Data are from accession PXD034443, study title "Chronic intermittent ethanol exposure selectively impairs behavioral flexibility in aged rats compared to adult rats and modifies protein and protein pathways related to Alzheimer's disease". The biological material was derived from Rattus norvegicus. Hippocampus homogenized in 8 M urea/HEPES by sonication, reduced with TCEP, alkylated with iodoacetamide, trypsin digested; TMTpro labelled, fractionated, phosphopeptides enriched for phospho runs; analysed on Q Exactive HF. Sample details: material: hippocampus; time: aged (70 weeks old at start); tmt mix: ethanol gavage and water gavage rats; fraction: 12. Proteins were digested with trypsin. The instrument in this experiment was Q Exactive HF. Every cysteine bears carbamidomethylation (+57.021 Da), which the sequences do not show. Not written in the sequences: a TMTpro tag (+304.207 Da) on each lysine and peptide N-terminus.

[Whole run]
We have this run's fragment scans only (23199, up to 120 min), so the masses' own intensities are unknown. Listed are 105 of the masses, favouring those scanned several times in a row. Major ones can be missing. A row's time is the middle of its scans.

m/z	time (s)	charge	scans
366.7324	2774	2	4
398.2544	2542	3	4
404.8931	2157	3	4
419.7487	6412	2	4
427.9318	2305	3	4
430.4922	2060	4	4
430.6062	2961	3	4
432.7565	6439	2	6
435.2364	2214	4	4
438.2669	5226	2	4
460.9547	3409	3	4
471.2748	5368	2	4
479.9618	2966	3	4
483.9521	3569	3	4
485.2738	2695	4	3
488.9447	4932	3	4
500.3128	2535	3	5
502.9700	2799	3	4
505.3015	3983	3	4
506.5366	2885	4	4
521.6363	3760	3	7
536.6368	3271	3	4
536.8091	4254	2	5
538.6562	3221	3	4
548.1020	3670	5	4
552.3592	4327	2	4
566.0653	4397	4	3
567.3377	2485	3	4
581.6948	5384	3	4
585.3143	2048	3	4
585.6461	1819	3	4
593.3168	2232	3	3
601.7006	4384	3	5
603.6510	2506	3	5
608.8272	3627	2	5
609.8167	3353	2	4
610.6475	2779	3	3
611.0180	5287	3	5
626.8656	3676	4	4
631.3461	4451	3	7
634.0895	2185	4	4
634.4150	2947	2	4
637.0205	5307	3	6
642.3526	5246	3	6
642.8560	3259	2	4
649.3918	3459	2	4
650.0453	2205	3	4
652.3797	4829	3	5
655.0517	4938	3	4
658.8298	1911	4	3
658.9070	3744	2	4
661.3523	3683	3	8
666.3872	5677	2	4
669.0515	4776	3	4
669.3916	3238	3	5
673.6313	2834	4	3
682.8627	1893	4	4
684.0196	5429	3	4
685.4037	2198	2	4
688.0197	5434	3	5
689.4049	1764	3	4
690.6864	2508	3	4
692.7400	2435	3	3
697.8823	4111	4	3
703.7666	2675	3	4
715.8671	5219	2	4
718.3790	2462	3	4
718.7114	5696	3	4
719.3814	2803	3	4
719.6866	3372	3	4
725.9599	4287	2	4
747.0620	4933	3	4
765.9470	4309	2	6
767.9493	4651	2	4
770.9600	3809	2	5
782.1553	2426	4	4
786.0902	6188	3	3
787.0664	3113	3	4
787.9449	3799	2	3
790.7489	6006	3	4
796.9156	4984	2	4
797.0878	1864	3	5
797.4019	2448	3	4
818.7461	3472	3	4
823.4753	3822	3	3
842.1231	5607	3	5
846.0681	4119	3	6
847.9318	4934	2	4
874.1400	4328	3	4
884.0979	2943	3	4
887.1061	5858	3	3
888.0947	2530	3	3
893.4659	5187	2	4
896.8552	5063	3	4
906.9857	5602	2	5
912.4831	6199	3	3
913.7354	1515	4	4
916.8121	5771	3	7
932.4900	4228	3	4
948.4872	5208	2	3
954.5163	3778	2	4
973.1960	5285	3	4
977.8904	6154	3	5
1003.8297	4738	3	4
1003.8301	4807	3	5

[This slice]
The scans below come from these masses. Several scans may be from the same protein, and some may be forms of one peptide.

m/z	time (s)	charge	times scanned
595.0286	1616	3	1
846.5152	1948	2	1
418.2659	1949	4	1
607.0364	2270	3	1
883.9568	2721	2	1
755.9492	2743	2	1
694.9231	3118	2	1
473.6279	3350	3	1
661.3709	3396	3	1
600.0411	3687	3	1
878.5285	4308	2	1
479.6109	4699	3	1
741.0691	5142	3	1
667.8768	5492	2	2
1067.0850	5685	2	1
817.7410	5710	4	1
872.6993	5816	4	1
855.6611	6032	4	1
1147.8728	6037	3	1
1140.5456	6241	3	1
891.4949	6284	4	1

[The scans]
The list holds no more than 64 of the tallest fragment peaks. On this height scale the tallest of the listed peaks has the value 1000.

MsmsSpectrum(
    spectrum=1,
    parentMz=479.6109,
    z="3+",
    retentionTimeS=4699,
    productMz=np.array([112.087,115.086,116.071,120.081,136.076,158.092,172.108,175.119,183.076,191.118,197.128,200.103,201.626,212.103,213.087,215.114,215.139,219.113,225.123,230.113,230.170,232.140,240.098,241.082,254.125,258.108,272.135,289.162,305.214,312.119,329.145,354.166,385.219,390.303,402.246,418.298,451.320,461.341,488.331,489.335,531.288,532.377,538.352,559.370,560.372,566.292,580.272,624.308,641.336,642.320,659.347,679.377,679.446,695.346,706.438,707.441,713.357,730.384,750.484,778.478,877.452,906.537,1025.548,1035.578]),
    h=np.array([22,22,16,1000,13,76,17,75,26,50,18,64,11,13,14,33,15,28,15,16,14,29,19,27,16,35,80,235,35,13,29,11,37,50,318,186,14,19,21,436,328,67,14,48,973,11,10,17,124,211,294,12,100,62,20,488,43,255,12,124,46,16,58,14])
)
Marked peaks:
- 112.087: Imm-R-17
- 120.081: Imm-F
- 158.092: y1-17
- 172.108: int. AQ-28
- 175.119: y1
- 191.118: int. AF-28
- 200.103: int. AQ
- 201.626: y4(2+)
- 215.114: y2-17
- 219.113: int. AF
- 230.113: int. QE-28
- 232.140: y2
- 240.098: int. QE-18
- 258.108: int. QE
- 272.135: y3-17
- 289.162: y3
- 305.214: whole tag
- 329.145: int. AQE
- 385.219: y4-17
- 390.303: a1
- 402.246: y4
- 418.298: b1
- 461.341: a2
- 489.335: b2
- 531.288: y5
- 532.377: a3
- 560.372: b3
- 641.336: y6-18
- 642.320: y6-17
- 659.347: y6
- 679.446: a4
- 707.441: b4
- 713.357: y7-17
- 730.384: y7
- 750.484: a5
- 778.478: b5
- 877.452: y8
- 906.537: b6
- 1035.578: b7
Best match: LAAFAQELGGR
Assignment confidence: very strong, 99%
Protein: Vacuolar protein sorting-associated protein 51 homolog (Vps51, A6HZC7)

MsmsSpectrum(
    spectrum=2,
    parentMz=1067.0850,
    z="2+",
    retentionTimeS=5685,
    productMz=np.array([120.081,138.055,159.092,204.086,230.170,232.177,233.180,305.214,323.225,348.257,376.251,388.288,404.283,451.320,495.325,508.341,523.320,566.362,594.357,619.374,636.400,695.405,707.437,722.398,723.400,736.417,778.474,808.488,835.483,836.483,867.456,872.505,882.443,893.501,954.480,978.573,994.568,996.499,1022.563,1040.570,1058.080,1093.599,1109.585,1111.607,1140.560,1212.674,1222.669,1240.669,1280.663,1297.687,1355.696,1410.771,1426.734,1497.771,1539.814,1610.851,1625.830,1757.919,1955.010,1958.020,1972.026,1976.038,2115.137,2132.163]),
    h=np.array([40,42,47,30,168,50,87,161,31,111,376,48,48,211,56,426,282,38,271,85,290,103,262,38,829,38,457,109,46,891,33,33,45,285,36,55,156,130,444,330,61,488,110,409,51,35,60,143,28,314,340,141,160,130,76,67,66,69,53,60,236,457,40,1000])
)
Marked peaks:
- 120.081: Imm-F
- 159.092: Imm-W
- 305.214: whole tag
- 348.257: a1
- 376.251: b1
- 451.320: y1
- 495.325: a2
- 508.341: y2
- 523.320: b2
- 566.362: a3
- 594.357: b3
- 619.374: y3-17
- 636.400: y3
- 695.405: a4
- 707.437: y4
- 723.400: b4
- 778.474: y5
- 808.488: a5
- 836.483: b5
- 893.501: y6
- 994.568: a6
- 1022.563: b6
- 1040.570: y7
- 1058.080: precursor-18(2+)
- 1093.599: b7
- 1111.607: y8
- 1212.674: a8
- 1222.669: b8-18
- 1240.669: b8
- 1280.663: y9-17
- 1297.687: y9
- 1355.696: b9
- 1410.771: y10
- 1426.734: b10
- 1497.771: b11
- 1539.814: y11
- 1610.851: y12
- 1625.830: b12
- 1757.919: y13
Best match: AFAELWAFDAAQGK
Assignment confidence: very strong, 99%
Protein: Protein AMBP (Ambp, Q64240)

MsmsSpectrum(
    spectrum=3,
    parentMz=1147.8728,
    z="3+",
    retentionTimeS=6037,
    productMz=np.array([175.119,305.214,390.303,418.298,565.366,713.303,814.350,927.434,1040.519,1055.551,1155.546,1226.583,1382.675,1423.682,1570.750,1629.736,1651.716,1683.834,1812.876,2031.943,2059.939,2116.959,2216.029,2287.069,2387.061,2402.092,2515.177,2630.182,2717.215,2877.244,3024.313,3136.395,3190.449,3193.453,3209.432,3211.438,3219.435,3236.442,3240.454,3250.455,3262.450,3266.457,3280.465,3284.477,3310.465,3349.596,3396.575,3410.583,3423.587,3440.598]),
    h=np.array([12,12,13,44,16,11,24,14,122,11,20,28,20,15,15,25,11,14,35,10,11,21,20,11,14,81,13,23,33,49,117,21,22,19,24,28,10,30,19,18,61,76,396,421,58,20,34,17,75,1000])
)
Marked peaks: nothing assigned
Best match: no reliable match

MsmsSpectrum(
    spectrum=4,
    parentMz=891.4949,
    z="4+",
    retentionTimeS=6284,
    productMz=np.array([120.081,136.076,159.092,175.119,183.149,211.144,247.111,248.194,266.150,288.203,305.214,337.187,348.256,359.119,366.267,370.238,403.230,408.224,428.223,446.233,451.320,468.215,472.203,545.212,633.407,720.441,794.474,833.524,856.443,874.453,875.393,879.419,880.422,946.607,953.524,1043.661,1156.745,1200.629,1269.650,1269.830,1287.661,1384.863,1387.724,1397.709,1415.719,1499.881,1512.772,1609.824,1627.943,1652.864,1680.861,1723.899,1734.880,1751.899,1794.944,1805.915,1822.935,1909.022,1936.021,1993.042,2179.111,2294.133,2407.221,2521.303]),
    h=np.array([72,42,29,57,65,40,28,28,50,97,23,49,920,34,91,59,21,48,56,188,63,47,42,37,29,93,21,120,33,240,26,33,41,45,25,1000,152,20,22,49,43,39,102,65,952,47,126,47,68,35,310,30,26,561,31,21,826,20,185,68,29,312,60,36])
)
Marked peaks:
- 120.081: Imm-F
- 175.119: y1
- 183.149: int. LP-28
- 211.144: int. LP
- 266.150: int. PPA
- 288.203: y2
- 305.214: whole tag
- 337.187: int. PPAA
- 348.256: a1
- 359.119: int. GADD
- 408.224: int. PPAAA
- 633.407: y5
- 720.441: y6
- 833.524: y7
- 946.607: y8
- 1043.661: y9
- 1156.745: y10
- 1200.629: b9
- 1269.650: b10-18
- 1269.830: y11
- 1287.661: b10
- 1384.863: y12
- 1387.724: a11
- 1397.709: b11-18
- 1415.719: b11
- 1499.881: y13
- 1512.772: b12
- 1609.824: b13
- 1627.943: y15
- 1652.864: a14
- 1680.861: b14
- 1723.899: a15
- 1734.880: b15-17
- 1751.899: b15
- 1794.944: a16
- 1805.915: b16-17
- 1822.935: b16
- 1936.021: b17
- 1993.042: b18
- 2179.111: b20
- 2294.133: b21
- 2407.221: b22
Best match: AQEARPEGGSQPPAAAIGADDLLPILSFVVLR
Assignment confidence: very strong, 99%
Protein: Similar to chromosome 16 open reading frame 7 (Predicted), isoform CRA_a (Vps9d1, A6IZX4)

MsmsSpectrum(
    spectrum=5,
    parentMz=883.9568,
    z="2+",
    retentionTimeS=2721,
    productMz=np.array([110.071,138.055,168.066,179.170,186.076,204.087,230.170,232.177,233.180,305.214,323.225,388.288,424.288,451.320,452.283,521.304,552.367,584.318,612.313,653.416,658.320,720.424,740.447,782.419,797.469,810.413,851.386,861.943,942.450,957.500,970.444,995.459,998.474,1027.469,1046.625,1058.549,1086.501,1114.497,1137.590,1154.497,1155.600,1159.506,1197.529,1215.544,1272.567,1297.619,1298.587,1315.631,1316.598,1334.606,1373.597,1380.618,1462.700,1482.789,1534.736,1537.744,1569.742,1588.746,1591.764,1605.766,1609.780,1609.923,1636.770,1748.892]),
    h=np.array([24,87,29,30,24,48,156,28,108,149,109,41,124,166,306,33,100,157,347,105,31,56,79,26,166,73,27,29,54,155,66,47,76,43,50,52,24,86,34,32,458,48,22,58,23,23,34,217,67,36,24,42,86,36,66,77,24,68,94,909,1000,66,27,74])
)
Marked peaks:
- 305.214: whole tag
- 424.288: a1
- 451.320: y1
- 452.283: b1
- 552.367: y2
- 584.318: a2
- 612.313: b2
- 653.416: y3
- 658.320: y9(2+)
- 740.447: y4
- 782.419: a4
- 797.469: y5
- 810.413: b4
- 942.450: a5
- 957.500: y6
- 970.444: b5
- 1027.469: b6
- 1058.549: y7
- 1086.501: a7
- 1114.497: b7
- 1137.590: y8-18
- 1155.600: y8
- 1197.529: b8-18
- 1215.544: b8
- 1297.619: y9-18
- 1298.587: b9-18
- 1315.631: y9
- 1316.598: b9
Best match: FCPTCGSTTK
Assignment confidence: very strong, 99%
Protein: NAD-capped RNA hydrolase NUDT12 (Nudt12, A6JR91)

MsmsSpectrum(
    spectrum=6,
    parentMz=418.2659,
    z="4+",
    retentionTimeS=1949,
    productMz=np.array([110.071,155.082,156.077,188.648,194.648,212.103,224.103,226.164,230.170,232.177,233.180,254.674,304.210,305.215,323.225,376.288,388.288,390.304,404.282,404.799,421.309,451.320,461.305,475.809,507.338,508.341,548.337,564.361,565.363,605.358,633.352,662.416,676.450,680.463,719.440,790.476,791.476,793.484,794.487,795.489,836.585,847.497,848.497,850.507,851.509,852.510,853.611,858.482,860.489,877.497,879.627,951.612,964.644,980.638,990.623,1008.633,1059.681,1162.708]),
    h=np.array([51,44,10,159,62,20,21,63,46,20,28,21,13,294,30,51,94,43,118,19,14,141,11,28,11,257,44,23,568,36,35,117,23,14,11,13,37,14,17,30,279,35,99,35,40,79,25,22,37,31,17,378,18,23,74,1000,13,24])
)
Marked peaks:
- 155.082: int. GP
- 212.103: int. GPG
- 226.164: y1(2+)
- 254.674: y2(2+)
- 305.215: whole tag
- 376.288: a1
- 404.282: b1
- 451.320: y1
- 508.341: y2
- 548.337: y3-17
- 565.363: y3
- 605.358: int. KDG
- 662.416: y4
- 719.440: y5
- 836.585: b2
- 951.612: b3
- 980.638: a4
- 990.623: b4-18
- 1008.633: b4
- 1162.708: b6
Best match: VKDGPGGK
Assignment confidence: very strong, 99%
Protein: Sterol carrier protein 2 (Scp2, P11915)

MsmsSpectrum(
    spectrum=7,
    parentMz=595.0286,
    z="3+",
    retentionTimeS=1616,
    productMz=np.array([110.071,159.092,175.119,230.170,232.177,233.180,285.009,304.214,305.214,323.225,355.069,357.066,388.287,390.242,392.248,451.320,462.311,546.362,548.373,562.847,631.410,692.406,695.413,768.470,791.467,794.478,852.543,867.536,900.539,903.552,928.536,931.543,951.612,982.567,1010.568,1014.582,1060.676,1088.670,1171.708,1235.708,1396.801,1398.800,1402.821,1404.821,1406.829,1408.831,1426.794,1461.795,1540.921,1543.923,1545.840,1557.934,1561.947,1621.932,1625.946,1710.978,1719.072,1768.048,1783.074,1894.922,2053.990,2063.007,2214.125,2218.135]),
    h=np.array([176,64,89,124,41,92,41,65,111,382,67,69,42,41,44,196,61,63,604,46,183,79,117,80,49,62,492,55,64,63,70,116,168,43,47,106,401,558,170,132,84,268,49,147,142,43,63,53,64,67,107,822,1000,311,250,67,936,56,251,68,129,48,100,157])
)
Marked peaks:
- 110.071: Imm-H
- 305.214: whole tag
- 451.320: y1
- 548.373: y2
- 631.410: y3-64
- 695.413: y3
- 768.470: y4-64
- 852.543: b2
- 867.536: y5-64
- 931.543: y5
- 951.612: b3
- 982.567: y6-64
- 1060.676: a4
- 1088.670: b4
- 1171.708: b5-64
- 1235.708: b5
- 1783.074: precursor
Best match: KDVHM(ox)PK
Assignment confidence: very strong, 99%
Protein: Small ribosomal subunit protein eS10 (Rps10, P63326)

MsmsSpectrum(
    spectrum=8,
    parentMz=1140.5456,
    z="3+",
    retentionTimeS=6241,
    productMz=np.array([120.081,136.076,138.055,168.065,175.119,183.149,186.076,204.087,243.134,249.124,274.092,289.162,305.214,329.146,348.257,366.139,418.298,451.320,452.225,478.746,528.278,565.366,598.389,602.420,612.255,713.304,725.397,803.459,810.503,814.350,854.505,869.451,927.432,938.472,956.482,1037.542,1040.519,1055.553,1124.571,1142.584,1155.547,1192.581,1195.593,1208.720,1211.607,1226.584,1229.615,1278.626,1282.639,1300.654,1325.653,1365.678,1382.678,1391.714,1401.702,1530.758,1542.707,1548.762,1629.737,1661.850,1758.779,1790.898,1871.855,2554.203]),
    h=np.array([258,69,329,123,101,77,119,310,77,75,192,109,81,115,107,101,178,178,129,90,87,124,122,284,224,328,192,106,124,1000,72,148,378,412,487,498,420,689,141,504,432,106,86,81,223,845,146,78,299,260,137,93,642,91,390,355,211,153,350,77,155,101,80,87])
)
Marked peaks:
- 120.081: Imm-F
- 136.076: Imm-Y
- 175.119: y1
- 243.134: int. LE
- 249.124: int. TF
- 289.162: y3
- 305.214: whole tag
- 418.298: b1
- 452.225: y4
- 565.366: b2
- 612.255: y5
- 713.304: y6
- 725.397: b3
- 814.350: y7
- 869.451: b5
- 927.432: y8
- 938.472: b6-18
- 956.482: b6
- 1037.542: b7-18
- 1040.519: y9
- 1055.553: b7
- 1124.571: b8-18
- 1142.584: b8
- 1155.547: y10
- 1211.607: b9-18
- 1226.584: y11
- 1229.615: b9
- 1282.639: b10-18
- 1300.654: b10
- 1325.653: y12
- 1382.678: y13
- 1401.702: b11
- 1530.758: b12-18
- 1542.707: y14
- 1548.762: b12
- 1629.737: y15
- 1661.850: b13
- 1758.779: y16
- 1790.898: b14
- 1871.855: y17
Best match: LFCSGSVSSATFLESCGVADLITTCYGGR
Assignment confidence: very strong, 99%
Protein: Glycerol-3-phosphate dehydrogenase [NAD(+)], cytoplasmic (Gpd1, O35077)

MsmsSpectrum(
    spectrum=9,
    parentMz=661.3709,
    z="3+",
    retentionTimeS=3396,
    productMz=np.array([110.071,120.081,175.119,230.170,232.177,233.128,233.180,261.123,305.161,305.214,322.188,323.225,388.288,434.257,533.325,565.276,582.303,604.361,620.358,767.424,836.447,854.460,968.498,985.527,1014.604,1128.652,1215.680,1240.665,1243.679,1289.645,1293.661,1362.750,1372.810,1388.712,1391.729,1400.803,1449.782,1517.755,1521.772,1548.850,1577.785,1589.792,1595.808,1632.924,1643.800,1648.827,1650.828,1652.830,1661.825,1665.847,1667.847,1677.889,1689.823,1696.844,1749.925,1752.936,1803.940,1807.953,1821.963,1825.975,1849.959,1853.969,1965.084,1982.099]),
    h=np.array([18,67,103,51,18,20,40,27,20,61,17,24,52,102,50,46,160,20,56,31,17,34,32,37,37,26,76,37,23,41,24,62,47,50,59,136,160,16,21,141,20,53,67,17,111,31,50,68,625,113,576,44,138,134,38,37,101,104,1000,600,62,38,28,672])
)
Marked peaks:
- 120.081: Imm-F
- 175.119: y1
- 305.161: y2-17
- 305.214: whole tag
- 322.188: y2
- 434.257: b1
- 533.325: b2
- 565.276: y4-17
- 582.303: y4
- 620.358: b3
- 767.424: b4
- 836.447: b5-18
- 854.460: b5
- 968.498: b6
- 1014.604: y5
- 1128.652: y6
- 1215.680: y7
- 1362.750: y8
- 1372.810: a7
- 1400.803: b7
- 1449.782: y9
- 1548.850: y10
- 1982.099: precursor
Best match: EVSFSNKPYFR
Assignment confidence: very strong, 99%
Protein: Vacuolar protein sorting-associated protein 51 homolog (Vps51, A6HZC7)

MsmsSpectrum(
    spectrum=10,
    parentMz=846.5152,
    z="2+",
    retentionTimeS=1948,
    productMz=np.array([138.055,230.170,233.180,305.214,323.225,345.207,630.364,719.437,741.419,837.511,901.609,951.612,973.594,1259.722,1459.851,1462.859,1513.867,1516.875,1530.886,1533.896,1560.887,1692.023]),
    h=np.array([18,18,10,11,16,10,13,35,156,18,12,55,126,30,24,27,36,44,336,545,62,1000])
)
Marked peaks:
- 305.214: whole tag
- 719.437: y5
- 837.511: precursor-18(2+)
- 973.594: b3
- 1692.023: precursor
Best match: VKDGPGGK + a sodium ion in place of a proton (+21.982 Da) (site open)
Assignment confidence: very weak, 30%
Protein: Sterol carrier protein 2 (Scp2, P11915), if the peptide is right

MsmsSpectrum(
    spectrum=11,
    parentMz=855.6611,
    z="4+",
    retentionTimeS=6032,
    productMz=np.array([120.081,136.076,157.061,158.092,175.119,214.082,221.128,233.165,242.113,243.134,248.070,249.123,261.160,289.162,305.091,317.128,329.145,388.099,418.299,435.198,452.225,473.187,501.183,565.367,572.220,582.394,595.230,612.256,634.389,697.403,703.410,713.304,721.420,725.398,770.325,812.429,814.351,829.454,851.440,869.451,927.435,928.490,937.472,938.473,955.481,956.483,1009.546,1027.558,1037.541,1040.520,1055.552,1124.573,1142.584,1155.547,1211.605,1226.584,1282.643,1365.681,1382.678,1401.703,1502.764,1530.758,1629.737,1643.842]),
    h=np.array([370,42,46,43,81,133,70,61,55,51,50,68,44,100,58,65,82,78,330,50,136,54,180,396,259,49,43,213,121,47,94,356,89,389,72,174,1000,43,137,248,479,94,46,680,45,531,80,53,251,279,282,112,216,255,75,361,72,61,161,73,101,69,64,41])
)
Same neutral mass as scan 8, at another charge, but 3 min earlier. Recurring here: that scan's y6, y7, y8, y9, y10, y11, y13 and y15.
Marked peaks:
- 120.081: Imm-F
- 136.076: Imm-Y
- 158.092: y1-17
- 175.119: y1
- 221.128: int. TF-28
- 233.165: int. FL-28
- 243.134: int. LE
- 248.070: int. CS
- 249.123: int. TF
- 261.160: int. FL
- 289.162: y3
- 305.091: int. CSG
- 317.128: int. CGV
- 418.299: b1
- 435.198: y4-17
- 452.225: y4
- 565.367: b2
- 595.230: y5-17
- 612.256: y5
- 697.403: a3
- 713.304: y6
- 725.398: b3
- 812.429: b4
- 814.351: y7
- 851.440: b5-18
- 869.451: b5
- 927.435: y8
- 928.490: a6
- 938.473: b6-18
- 956.483: b6
- 1027.558: a7
- 1037.541: b7-18
- 1040.520: y9
- 1055.552: b7
- 1124.573: b8-18
- 1142.584: b8
- 1155.547: y10
- 1211.605: b9-18
- 1226.584: y11
- 1282.643: b10-18
- 1382.678: y13
- 1401.703: b11
- 1530.758: b12-18
- 1629.737: y15
- 1643.842: b13-18
Best match: LFCSGSVSSATFLESCGVADLITTCYGGR
Assignment confidence: very strong, 99%
Protein: Glycerol-3-phosphate dehydrogenase [NAD(+)], cytoplasmic (Gpd1, O35077)

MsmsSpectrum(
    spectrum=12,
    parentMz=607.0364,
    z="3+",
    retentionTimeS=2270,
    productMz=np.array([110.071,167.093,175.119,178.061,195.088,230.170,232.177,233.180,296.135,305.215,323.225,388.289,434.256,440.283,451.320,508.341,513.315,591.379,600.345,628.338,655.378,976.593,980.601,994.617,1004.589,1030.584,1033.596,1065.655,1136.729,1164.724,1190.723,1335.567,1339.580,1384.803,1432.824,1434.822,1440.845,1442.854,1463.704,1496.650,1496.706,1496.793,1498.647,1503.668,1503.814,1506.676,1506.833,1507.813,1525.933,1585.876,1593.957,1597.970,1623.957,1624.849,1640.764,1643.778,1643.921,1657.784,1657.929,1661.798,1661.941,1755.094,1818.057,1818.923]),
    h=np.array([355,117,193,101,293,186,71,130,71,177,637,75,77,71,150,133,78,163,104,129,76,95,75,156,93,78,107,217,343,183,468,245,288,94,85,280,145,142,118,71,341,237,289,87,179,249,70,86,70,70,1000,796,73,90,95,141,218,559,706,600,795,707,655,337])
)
Marked peaks:
- 305.215: whole tag
- 451.320: y1
- 508.341: y2
- 591.379: y3-64
- 655.378: y3
- 994.617: b3
- 1065.655: b4
- 1136.729: a5
- 1164.724: b5
Best match: KQEAVM(ox)GK
Assignment confidence: strong, 90%
Protein: TNF receptor-associated factor (Traf3, A0A0G2K7X2)

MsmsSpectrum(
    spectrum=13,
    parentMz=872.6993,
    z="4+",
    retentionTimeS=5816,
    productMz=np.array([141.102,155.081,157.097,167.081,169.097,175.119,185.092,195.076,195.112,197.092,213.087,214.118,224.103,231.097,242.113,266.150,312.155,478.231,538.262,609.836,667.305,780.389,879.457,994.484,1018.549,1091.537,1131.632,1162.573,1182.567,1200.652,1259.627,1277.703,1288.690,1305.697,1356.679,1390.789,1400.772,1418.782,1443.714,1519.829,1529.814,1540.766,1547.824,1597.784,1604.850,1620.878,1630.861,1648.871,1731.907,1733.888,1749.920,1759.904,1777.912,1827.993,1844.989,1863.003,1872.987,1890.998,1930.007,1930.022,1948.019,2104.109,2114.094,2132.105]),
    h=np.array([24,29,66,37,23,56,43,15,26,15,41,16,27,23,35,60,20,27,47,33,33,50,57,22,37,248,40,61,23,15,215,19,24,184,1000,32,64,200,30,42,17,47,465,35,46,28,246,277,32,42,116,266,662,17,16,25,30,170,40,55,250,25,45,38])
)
Marked peaks:
- 141.102: int. PA-28
- 155.081: int. GP
- 157.097: int. PS-28
- 167.081: int. PS-18
- 169.097: int. PA
- 175.119: y1
- 185.092: int. PS
- 195.112: int. PP
- 213.087: int. PD
- 224.103: int. GPS-18
- 231.097: int. ET
- 242.113: int. GPS
- 266.150: int. PPA
- 312.155: int. PDV
- 478.231: int. PPAPD
- 538.262: y4
- 609.836: b8(2+)
- 667.305: y5
- 780.389: y6
- 879.457: y7
- 994.484: y8
- 1018.549: b6
- 1091.537: y9
- 1131.632: b7
- 1162.573: y10
- 1200.652: b8-18
- 1259.627: y11
- 1277.703: a9
- 1305.697: b9
- 1356.679: y12
- 1390.789: a10
- 1400.772: b10-18
- 1418.782: b10
- 1443.714: y13
- 1519.829: a11
- 1529.814: b11-18
- 1540.766: y14
- 1547.824: b11
- 1597.784: y15
- 1620.878: a12
- 1630.861: b12-18
- 1648.871: b12
- 1749.920: a13
- 1759.904: b13-18
- 1777.912: b13
- 1863.003: a14
- 1872.987: b14-18
- 1890.998: b14
- 1930.007: b15-18
- 1948.019: b15
- 2104.109: a17
- 2114.094: b17-18
- 2132.105: b17
Best match: GRLEEELSSLETELGPSPPAPDVLEFTDR
Assignment confidence: very strong, 99%
Protein: Vacuolar protein sorting-associated protein 51 homolog (Vps51, A6HZC7)

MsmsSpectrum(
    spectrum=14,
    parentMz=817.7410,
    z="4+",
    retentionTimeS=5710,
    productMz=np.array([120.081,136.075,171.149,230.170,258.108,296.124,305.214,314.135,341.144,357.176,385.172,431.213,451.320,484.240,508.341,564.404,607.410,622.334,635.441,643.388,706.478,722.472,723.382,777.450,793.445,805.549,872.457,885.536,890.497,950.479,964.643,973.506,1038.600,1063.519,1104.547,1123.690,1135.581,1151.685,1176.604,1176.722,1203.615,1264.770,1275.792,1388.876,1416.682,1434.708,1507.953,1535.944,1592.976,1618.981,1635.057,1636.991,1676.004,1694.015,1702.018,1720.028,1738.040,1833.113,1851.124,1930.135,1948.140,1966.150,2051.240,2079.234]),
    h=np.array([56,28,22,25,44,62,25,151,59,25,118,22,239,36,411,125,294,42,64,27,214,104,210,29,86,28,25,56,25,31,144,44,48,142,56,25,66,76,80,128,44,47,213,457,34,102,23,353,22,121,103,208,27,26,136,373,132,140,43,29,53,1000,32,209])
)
Marked peaks:
- 120.081: Imm-F
- 296.124: int. PTD-18
- 305.214: whole tag
- 314.135: int. PTD
- 385.172: int. PTDA
- 431.213: int. TTID
- 451.320: y1
- 484.240: int. PTDAV
- 508.341: y2
- 607.410: y3
- 643.388: y10-17(2+)
- 706.478: y4
- 805.549: y5
- 964.643: b3
- 1176.722: b5
- 1275.792: b6
- 1388.876: b7
- 1507.953: a8
- 1535.944: b8
- 1618.981: b9-18
- 1636.991: b9
- 1720.028: b10-18
- 1738.040: b10
- 1833.113: b11-18
- 1851.124: b11
- 1948.140: b12-18
- 1966.150: b12
- 2051.240: a13
- 2079.234: b13
Best match: QKVPDVLFTTIDLPTDAVVVGK
Assignment confidence: very strong, 99%
Protein: C2 calcium-dependent domain containing 5 (C2cd5, A0ABK0LND7)
Apparently also in the isolation window: M(ox)LLDPMGGIVMTNDGNAILR, charge 3, m/z 817.76; its peaks: b4 793.445, y8 872.457, b5 890.497, y9 973.506, y10 1104.547, b8 1135.581, y11 1203.615

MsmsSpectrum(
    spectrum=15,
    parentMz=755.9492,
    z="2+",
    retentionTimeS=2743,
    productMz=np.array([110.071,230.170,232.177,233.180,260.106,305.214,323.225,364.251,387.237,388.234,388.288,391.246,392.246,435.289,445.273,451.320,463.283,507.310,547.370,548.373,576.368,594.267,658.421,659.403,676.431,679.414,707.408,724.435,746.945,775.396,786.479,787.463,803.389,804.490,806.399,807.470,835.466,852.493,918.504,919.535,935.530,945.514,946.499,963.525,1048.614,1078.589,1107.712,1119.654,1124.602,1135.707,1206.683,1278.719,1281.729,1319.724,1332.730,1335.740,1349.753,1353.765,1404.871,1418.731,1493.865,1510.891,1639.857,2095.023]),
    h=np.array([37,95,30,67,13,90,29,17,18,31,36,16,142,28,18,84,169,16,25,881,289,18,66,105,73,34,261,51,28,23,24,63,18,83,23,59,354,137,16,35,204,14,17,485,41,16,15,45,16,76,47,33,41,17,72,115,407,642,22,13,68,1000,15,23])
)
Marked peaks:
- 260.106: int. MQ
- 305.214: whole tag
- 364.251: a1
- 392.246: b1
- 435.289: a2
- 445.273: b2-18
- 451.320: y1
- 463.283: b2
- 548.373: y2
- 576.368: b3
- 658.421: y3-18
- 659.403: y3-17
- 676.431: y3
- 679.414: a4
- 707.408: b4
- 746.945: precursor-18(2+)
- 786.479: y4-18
- 787.463: y4-17
- 804.490: y4
- 807.470: a5
- 835.466: b5
- 918.504: y5-17
- 935.530: y5
- 945.514: b6-18
- 946.499: b6-17
- 963.525: b6
- 1048.614: y6
- 1119.654: y7
- 1510.891: precursor
Best match: SALMQQPK
Assignment confidence: very strong, 99%
Protein: Peptidylglycine alpha-amidating monooxygenase (Pam, P14925)

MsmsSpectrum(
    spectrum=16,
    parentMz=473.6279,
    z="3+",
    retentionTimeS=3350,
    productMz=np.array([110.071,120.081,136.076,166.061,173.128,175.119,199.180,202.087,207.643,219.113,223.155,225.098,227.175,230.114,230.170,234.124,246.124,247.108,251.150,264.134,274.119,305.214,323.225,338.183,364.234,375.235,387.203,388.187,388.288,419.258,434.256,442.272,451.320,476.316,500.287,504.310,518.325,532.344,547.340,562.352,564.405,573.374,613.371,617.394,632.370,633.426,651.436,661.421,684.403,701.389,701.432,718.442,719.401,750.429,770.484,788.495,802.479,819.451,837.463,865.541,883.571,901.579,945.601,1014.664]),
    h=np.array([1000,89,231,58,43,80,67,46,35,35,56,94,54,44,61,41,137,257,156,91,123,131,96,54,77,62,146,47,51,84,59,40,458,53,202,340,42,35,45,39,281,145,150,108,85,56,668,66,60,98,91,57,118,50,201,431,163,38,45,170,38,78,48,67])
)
Marked peaks:
- 175.119: y1
- 305.214: whole tag
- 375.235: y3
- 476.316: a2
- 504.310: b2
- 573.374: y5
- 617.394: b3
- 684.403: y6-17
- 701.432: y6
- 718.442: b4
- 802.479: y7
Best match: QAITQVVISR
Assignment confidence: strong, 90%
Protein: Sideroflexin-1 (Sfxn1, Q63965)

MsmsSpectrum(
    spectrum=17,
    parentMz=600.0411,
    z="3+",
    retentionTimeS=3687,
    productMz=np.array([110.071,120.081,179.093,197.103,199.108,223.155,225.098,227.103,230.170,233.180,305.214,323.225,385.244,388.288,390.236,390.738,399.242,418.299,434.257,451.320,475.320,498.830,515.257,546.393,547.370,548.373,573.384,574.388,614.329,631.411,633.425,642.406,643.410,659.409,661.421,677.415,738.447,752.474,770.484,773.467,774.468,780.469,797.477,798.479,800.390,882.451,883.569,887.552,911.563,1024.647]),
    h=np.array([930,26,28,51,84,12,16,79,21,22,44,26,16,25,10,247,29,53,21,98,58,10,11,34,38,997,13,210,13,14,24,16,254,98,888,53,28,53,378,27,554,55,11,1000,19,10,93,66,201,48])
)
Marked peaks:
- 110.071: Imm-H
- 197.103: int. SH-28
- 199.108: int. PE-28
- 225.098: int. SH
- 227.103: int. PE
- 305.214: whole tag
- 390.738: b5-18(2+)
- 418.299: b1
- 451.320: y1
- 475.320: b2
- 546.393: a3
- 548.373: y2
- 574.388: b3
- 633.425: a4
- 643.410: b4-18
- 659.409: y3-18
- 661.421: b4
- 677.415: y3
- 770.484: a5
- 774.468: y4
- 780.469: b5-18
- 798.479: b5
- 883.569: a6
- 887.552: y5
- 911.563: b6
- 1024.647: b7
Best match: LGVSHIIPEPK
Assignment confidence: very strong, 99%
Protein: HECT domain E3 ubiquitin protein ligase 4 (Hectd4, A0A8I5ZZM0)

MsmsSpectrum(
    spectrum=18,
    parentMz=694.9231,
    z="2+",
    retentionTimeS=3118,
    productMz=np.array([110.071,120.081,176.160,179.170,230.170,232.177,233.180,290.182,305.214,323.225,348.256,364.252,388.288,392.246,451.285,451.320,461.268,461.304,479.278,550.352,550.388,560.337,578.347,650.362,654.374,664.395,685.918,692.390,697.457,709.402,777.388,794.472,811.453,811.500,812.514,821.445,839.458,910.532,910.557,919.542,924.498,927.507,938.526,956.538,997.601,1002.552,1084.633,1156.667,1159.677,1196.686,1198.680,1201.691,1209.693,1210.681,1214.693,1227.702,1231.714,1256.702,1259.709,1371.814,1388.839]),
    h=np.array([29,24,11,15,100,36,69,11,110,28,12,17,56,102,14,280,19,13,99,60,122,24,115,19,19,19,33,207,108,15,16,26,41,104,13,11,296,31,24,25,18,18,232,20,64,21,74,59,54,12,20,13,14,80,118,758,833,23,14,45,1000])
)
Marked peaks:
- 120.081: Imm-F
- 305.214: whole tag
- 364.252: a1
- 392.246: b1
- 451.285: a2
- 451.320: y1
- 461.268: b2-18
- 479.278: b2
- 550.352: a3
- 550.388: y2
- 560.337: b3-18
- 578.347: b3
- 664.395: a4
- 685.918: precursor-18(2+)
- 692.390: b4
- 697.457: y3
- 794.472: y4-17
- 811.500: y4
- 821.445: b5-18
- 839.458: b5
- 910.532: a6
- 938.526: b6
- 997.601: y6
- 1388.839: precursor
Best match: SSVNFVK
Assignment confidence: very strong, 99%
Protein: Heat shock protein family A (Hsp70) member 12B (Hspa12b, A0A8I5Y935)

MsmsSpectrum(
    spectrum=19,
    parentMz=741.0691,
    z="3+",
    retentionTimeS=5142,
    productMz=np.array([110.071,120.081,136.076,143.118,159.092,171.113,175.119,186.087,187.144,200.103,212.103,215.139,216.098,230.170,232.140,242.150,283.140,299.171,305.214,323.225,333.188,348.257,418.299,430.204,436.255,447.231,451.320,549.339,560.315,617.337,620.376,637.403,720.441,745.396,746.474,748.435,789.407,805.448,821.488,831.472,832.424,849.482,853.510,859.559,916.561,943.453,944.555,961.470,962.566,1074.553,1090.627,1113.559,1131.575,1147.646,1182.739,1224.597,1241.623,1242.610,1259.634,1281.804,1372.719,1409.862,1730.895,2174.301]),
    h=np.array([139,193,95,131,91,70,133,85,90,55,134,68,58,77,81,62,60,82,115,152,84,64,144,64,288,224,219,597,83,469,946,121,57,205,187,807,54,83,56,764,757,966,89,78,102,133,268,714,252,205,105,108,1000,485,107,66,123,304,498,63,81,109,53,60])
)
Marked peaks:
- 143.118: int. GL-28
- 171.113: int. GL
- 175.119: y1
- 186.087: int. QG
- 187.144: int. TL-28
- 200.103: int. AQ
- 215.139: int. TL
- 216.098: int. SQ
- 232.140: y2
- 242.150: int. LQ
- 299.171: int. LQG
- 305.214: whole tag
- 333.188: y3
- 430.204: y4-17
- 436.255: b1
- 447.231: y4
- 549.339: b2
- 560.315: y5
- 617.337: y6
- 620.376: b3
- 720.441: a4
- 745.396: y7
- 748.435: b4
- 821.488: a5
- 831.472: b5-18
- 832.424: y8
- 849.482: b5
- 943.453: y9-18
- 944.555: b6-18
- 961.470: y9
- 962.566: b6
- 1074.553: y10
- 1090.627: b7
- 1113.559: y11-18
- 1131.575: y11
- 1147.646: b8
- 1241.623: y12-18
- 1242.610: y12-17
- 1259.634: y12
- 1372.719: y13
Best match: MLAQTLQGLESQGINTGR
Assignment confidence: very strong, 99%
Protein: Pre-B-cell leukemia transcription factor-interacting protein 1 (Pbxip1, A2VD12)

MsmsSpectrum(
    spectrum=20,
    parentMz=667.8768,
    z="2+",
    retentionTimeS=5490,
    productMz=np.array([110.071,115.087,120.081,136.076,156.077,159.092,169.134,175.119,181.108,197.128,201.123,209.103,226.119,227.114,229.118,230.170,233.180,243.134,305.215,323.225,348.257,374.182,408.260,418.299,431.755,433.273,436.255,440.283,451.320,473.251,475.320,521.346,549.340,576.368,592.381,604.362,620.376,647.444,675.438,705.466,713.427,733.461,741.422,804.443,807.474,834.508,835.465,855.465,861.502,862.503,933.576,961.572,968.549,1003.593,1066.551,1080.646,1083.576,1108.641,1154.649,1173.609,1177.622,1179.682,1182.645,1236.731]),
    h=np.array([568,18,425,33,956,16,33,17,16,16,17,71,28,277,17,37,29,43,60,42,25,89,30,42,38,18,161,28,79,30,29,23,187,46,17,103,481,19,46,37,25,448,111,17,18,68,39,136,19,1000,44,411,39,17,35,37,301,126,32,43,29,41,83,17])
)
Marked peaks:
- 110.071: Imm-H
- 120.081: Imm-F
- 156.077: y1
- 201.123: int. EV-28
- 209.103: y2-18
- 227.114: y2
- 229.118: int. EV
- 243.134: int. LE
- 305.215: whole tag
- 374.182: y3
- 408.260: a1
- 436.255: b1
- 473.251: y4
- 521.346: a2
- 549.340: b2
- 592.381: a3
- 620.376: b3
- 705.466: a4
- 733.461: b4
- 834.508: a5
- 862.503: b5
- 933.576: a6
- 961.572: b6
- 1080.646: a7
- 1108.641: b7
- 1179.682: b8
Best match: MLALEVFAH
Assignment confidence: very strong, 99%
Protein: Heat shock protein family A (Hsp70) member 12B (Hspa12b, A0A8I5Y935)

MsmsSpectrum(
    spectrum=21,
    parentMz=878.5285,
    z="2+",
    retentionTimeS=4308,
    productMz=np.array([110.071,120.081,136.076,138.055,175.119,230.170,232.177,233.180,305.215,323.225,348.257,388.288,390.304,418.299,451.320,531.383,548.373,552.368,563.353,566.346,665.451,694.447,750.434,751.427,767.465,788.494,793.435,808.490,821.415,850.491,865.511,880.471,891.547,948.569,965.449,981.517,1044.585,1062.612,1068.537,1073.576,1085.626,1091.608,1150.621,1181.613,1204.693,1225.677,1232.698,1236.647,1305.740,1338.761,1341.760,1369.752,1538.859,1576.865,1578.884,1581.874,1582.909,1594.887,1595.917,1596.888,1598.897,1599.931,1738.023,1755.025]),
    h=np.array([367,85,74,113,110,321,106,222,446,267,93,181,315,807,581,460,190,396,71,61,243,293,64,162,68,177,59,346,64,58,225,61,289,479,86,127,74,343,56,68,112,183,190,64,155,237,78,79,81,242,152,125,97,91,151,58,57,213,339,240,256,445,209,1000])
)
Marked peaks:
- 136.076: Imm-Y
- 305.215: whole tag
- 390.304: a1
- 418.299: b1
- 451.320: y1
- 531.383: b2
- 552.368: y2
- 665.451: y3
- 694.447: b3
- 808.490: b4
- 865.511: b5
- 891.547: y5
- 948.569: y6
- 1062.612: y7
- 1091.608: b7
- 1204.693: b8
- 1225.677: y8
- 1305.740: b9
- 1338.761: y9
Best match: ILYNGPEITK
Assignment confidence: very strong, 99%
Protein: HECT domain E3 ubiquitin protein ligase 4 (Hectd4, A0A8I5ZZM0)

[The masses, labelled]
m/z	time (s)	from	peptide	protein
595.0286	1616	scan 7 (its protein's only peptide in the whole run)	KDVHM(ox)PK	Rps10 (rests on one peptide)
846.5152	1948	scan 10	VKDGPGGK plus a sodium ion in place of a proton (+21.982 Da), site not determined (only a guess)	Scp2, if the peptide is right
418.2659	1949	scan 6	VKDGPGGK	Scp2
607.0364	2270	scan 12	KQEAVM(ox)GK	Traf3
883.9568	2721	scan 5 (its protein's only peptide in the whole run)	FCPTCGSTTK	Nudt12 (rests on one peptide)
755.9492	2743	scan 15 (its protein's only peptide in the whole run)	SALMQQPK	Pam (rests on one peptide)
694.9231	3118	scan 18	SSVNFVK	Hspa12b
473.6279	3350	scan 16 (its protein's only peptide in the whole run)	QAITQVVISR	Sfxn1 (rests on one peptide)
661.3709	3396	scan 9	EVSFSNKPYFR	Vps51
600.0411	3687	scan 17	LGVSHIIPEPK	Hectd4
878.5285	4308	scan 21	ILYNGPEITK	Hectd4
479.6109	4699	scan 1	LAAFAQELGGR	Vps51
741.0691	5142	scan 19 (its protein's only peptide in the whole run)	MLAQTLQGLESQGINTGR	Pbxip1 (rests on one peptide)
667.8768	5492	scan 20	MLALEVFAH	Hspa12b
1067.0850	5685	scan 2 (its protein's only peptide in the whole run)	AFAELWAFDAAQGK	Ambp (rests on one peptide)
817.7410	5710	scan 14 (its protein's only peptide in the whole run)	QKVPDVLFTTIDLPTDAVVVGK	C2cd5 (rests on one peptide)
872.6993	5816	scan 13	GRLEEELSSLETELGPSPPAPDVLEFTDR	Vps51
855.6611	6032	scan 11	LFCSGSVSSATFLESCGVADLITTCYGGR	Gpd1
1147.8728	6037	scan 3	unknown	-
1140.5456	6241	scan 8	LFCSGSVSSATFLESCGVADLITTCYGGR	Gpd1
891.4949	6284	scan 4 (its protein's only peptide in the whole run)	AQEARPEGGSQPPAAAIGADDLLPILSFVVLR	Vps9d1 (rests on one peptide)

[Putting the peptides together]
- Scans 1, 9 and 13: 3 peptides of Vacuolar protein sorting-associated protein 51 homolog (Vps51, A6HZC7). These scans cover residues 278-306, 337-347 and 471-481 of its 782 residues.
- Scans 17 and 21: 2 peptides of HECT domain E3 ubiquitin protein ligase 4 (Hectd4, A0A8I5ZZM0). These scans cover residues 721-731 and 1298-1307 of its 4506 residues.
- Scans 18 and 20: 2 peptides of Heat shock protein family A (Hsp70) member 12B (Hspa12b, A0A8I5Y935). These scans cover residues 167-175 and 453-459 of its 705 residues.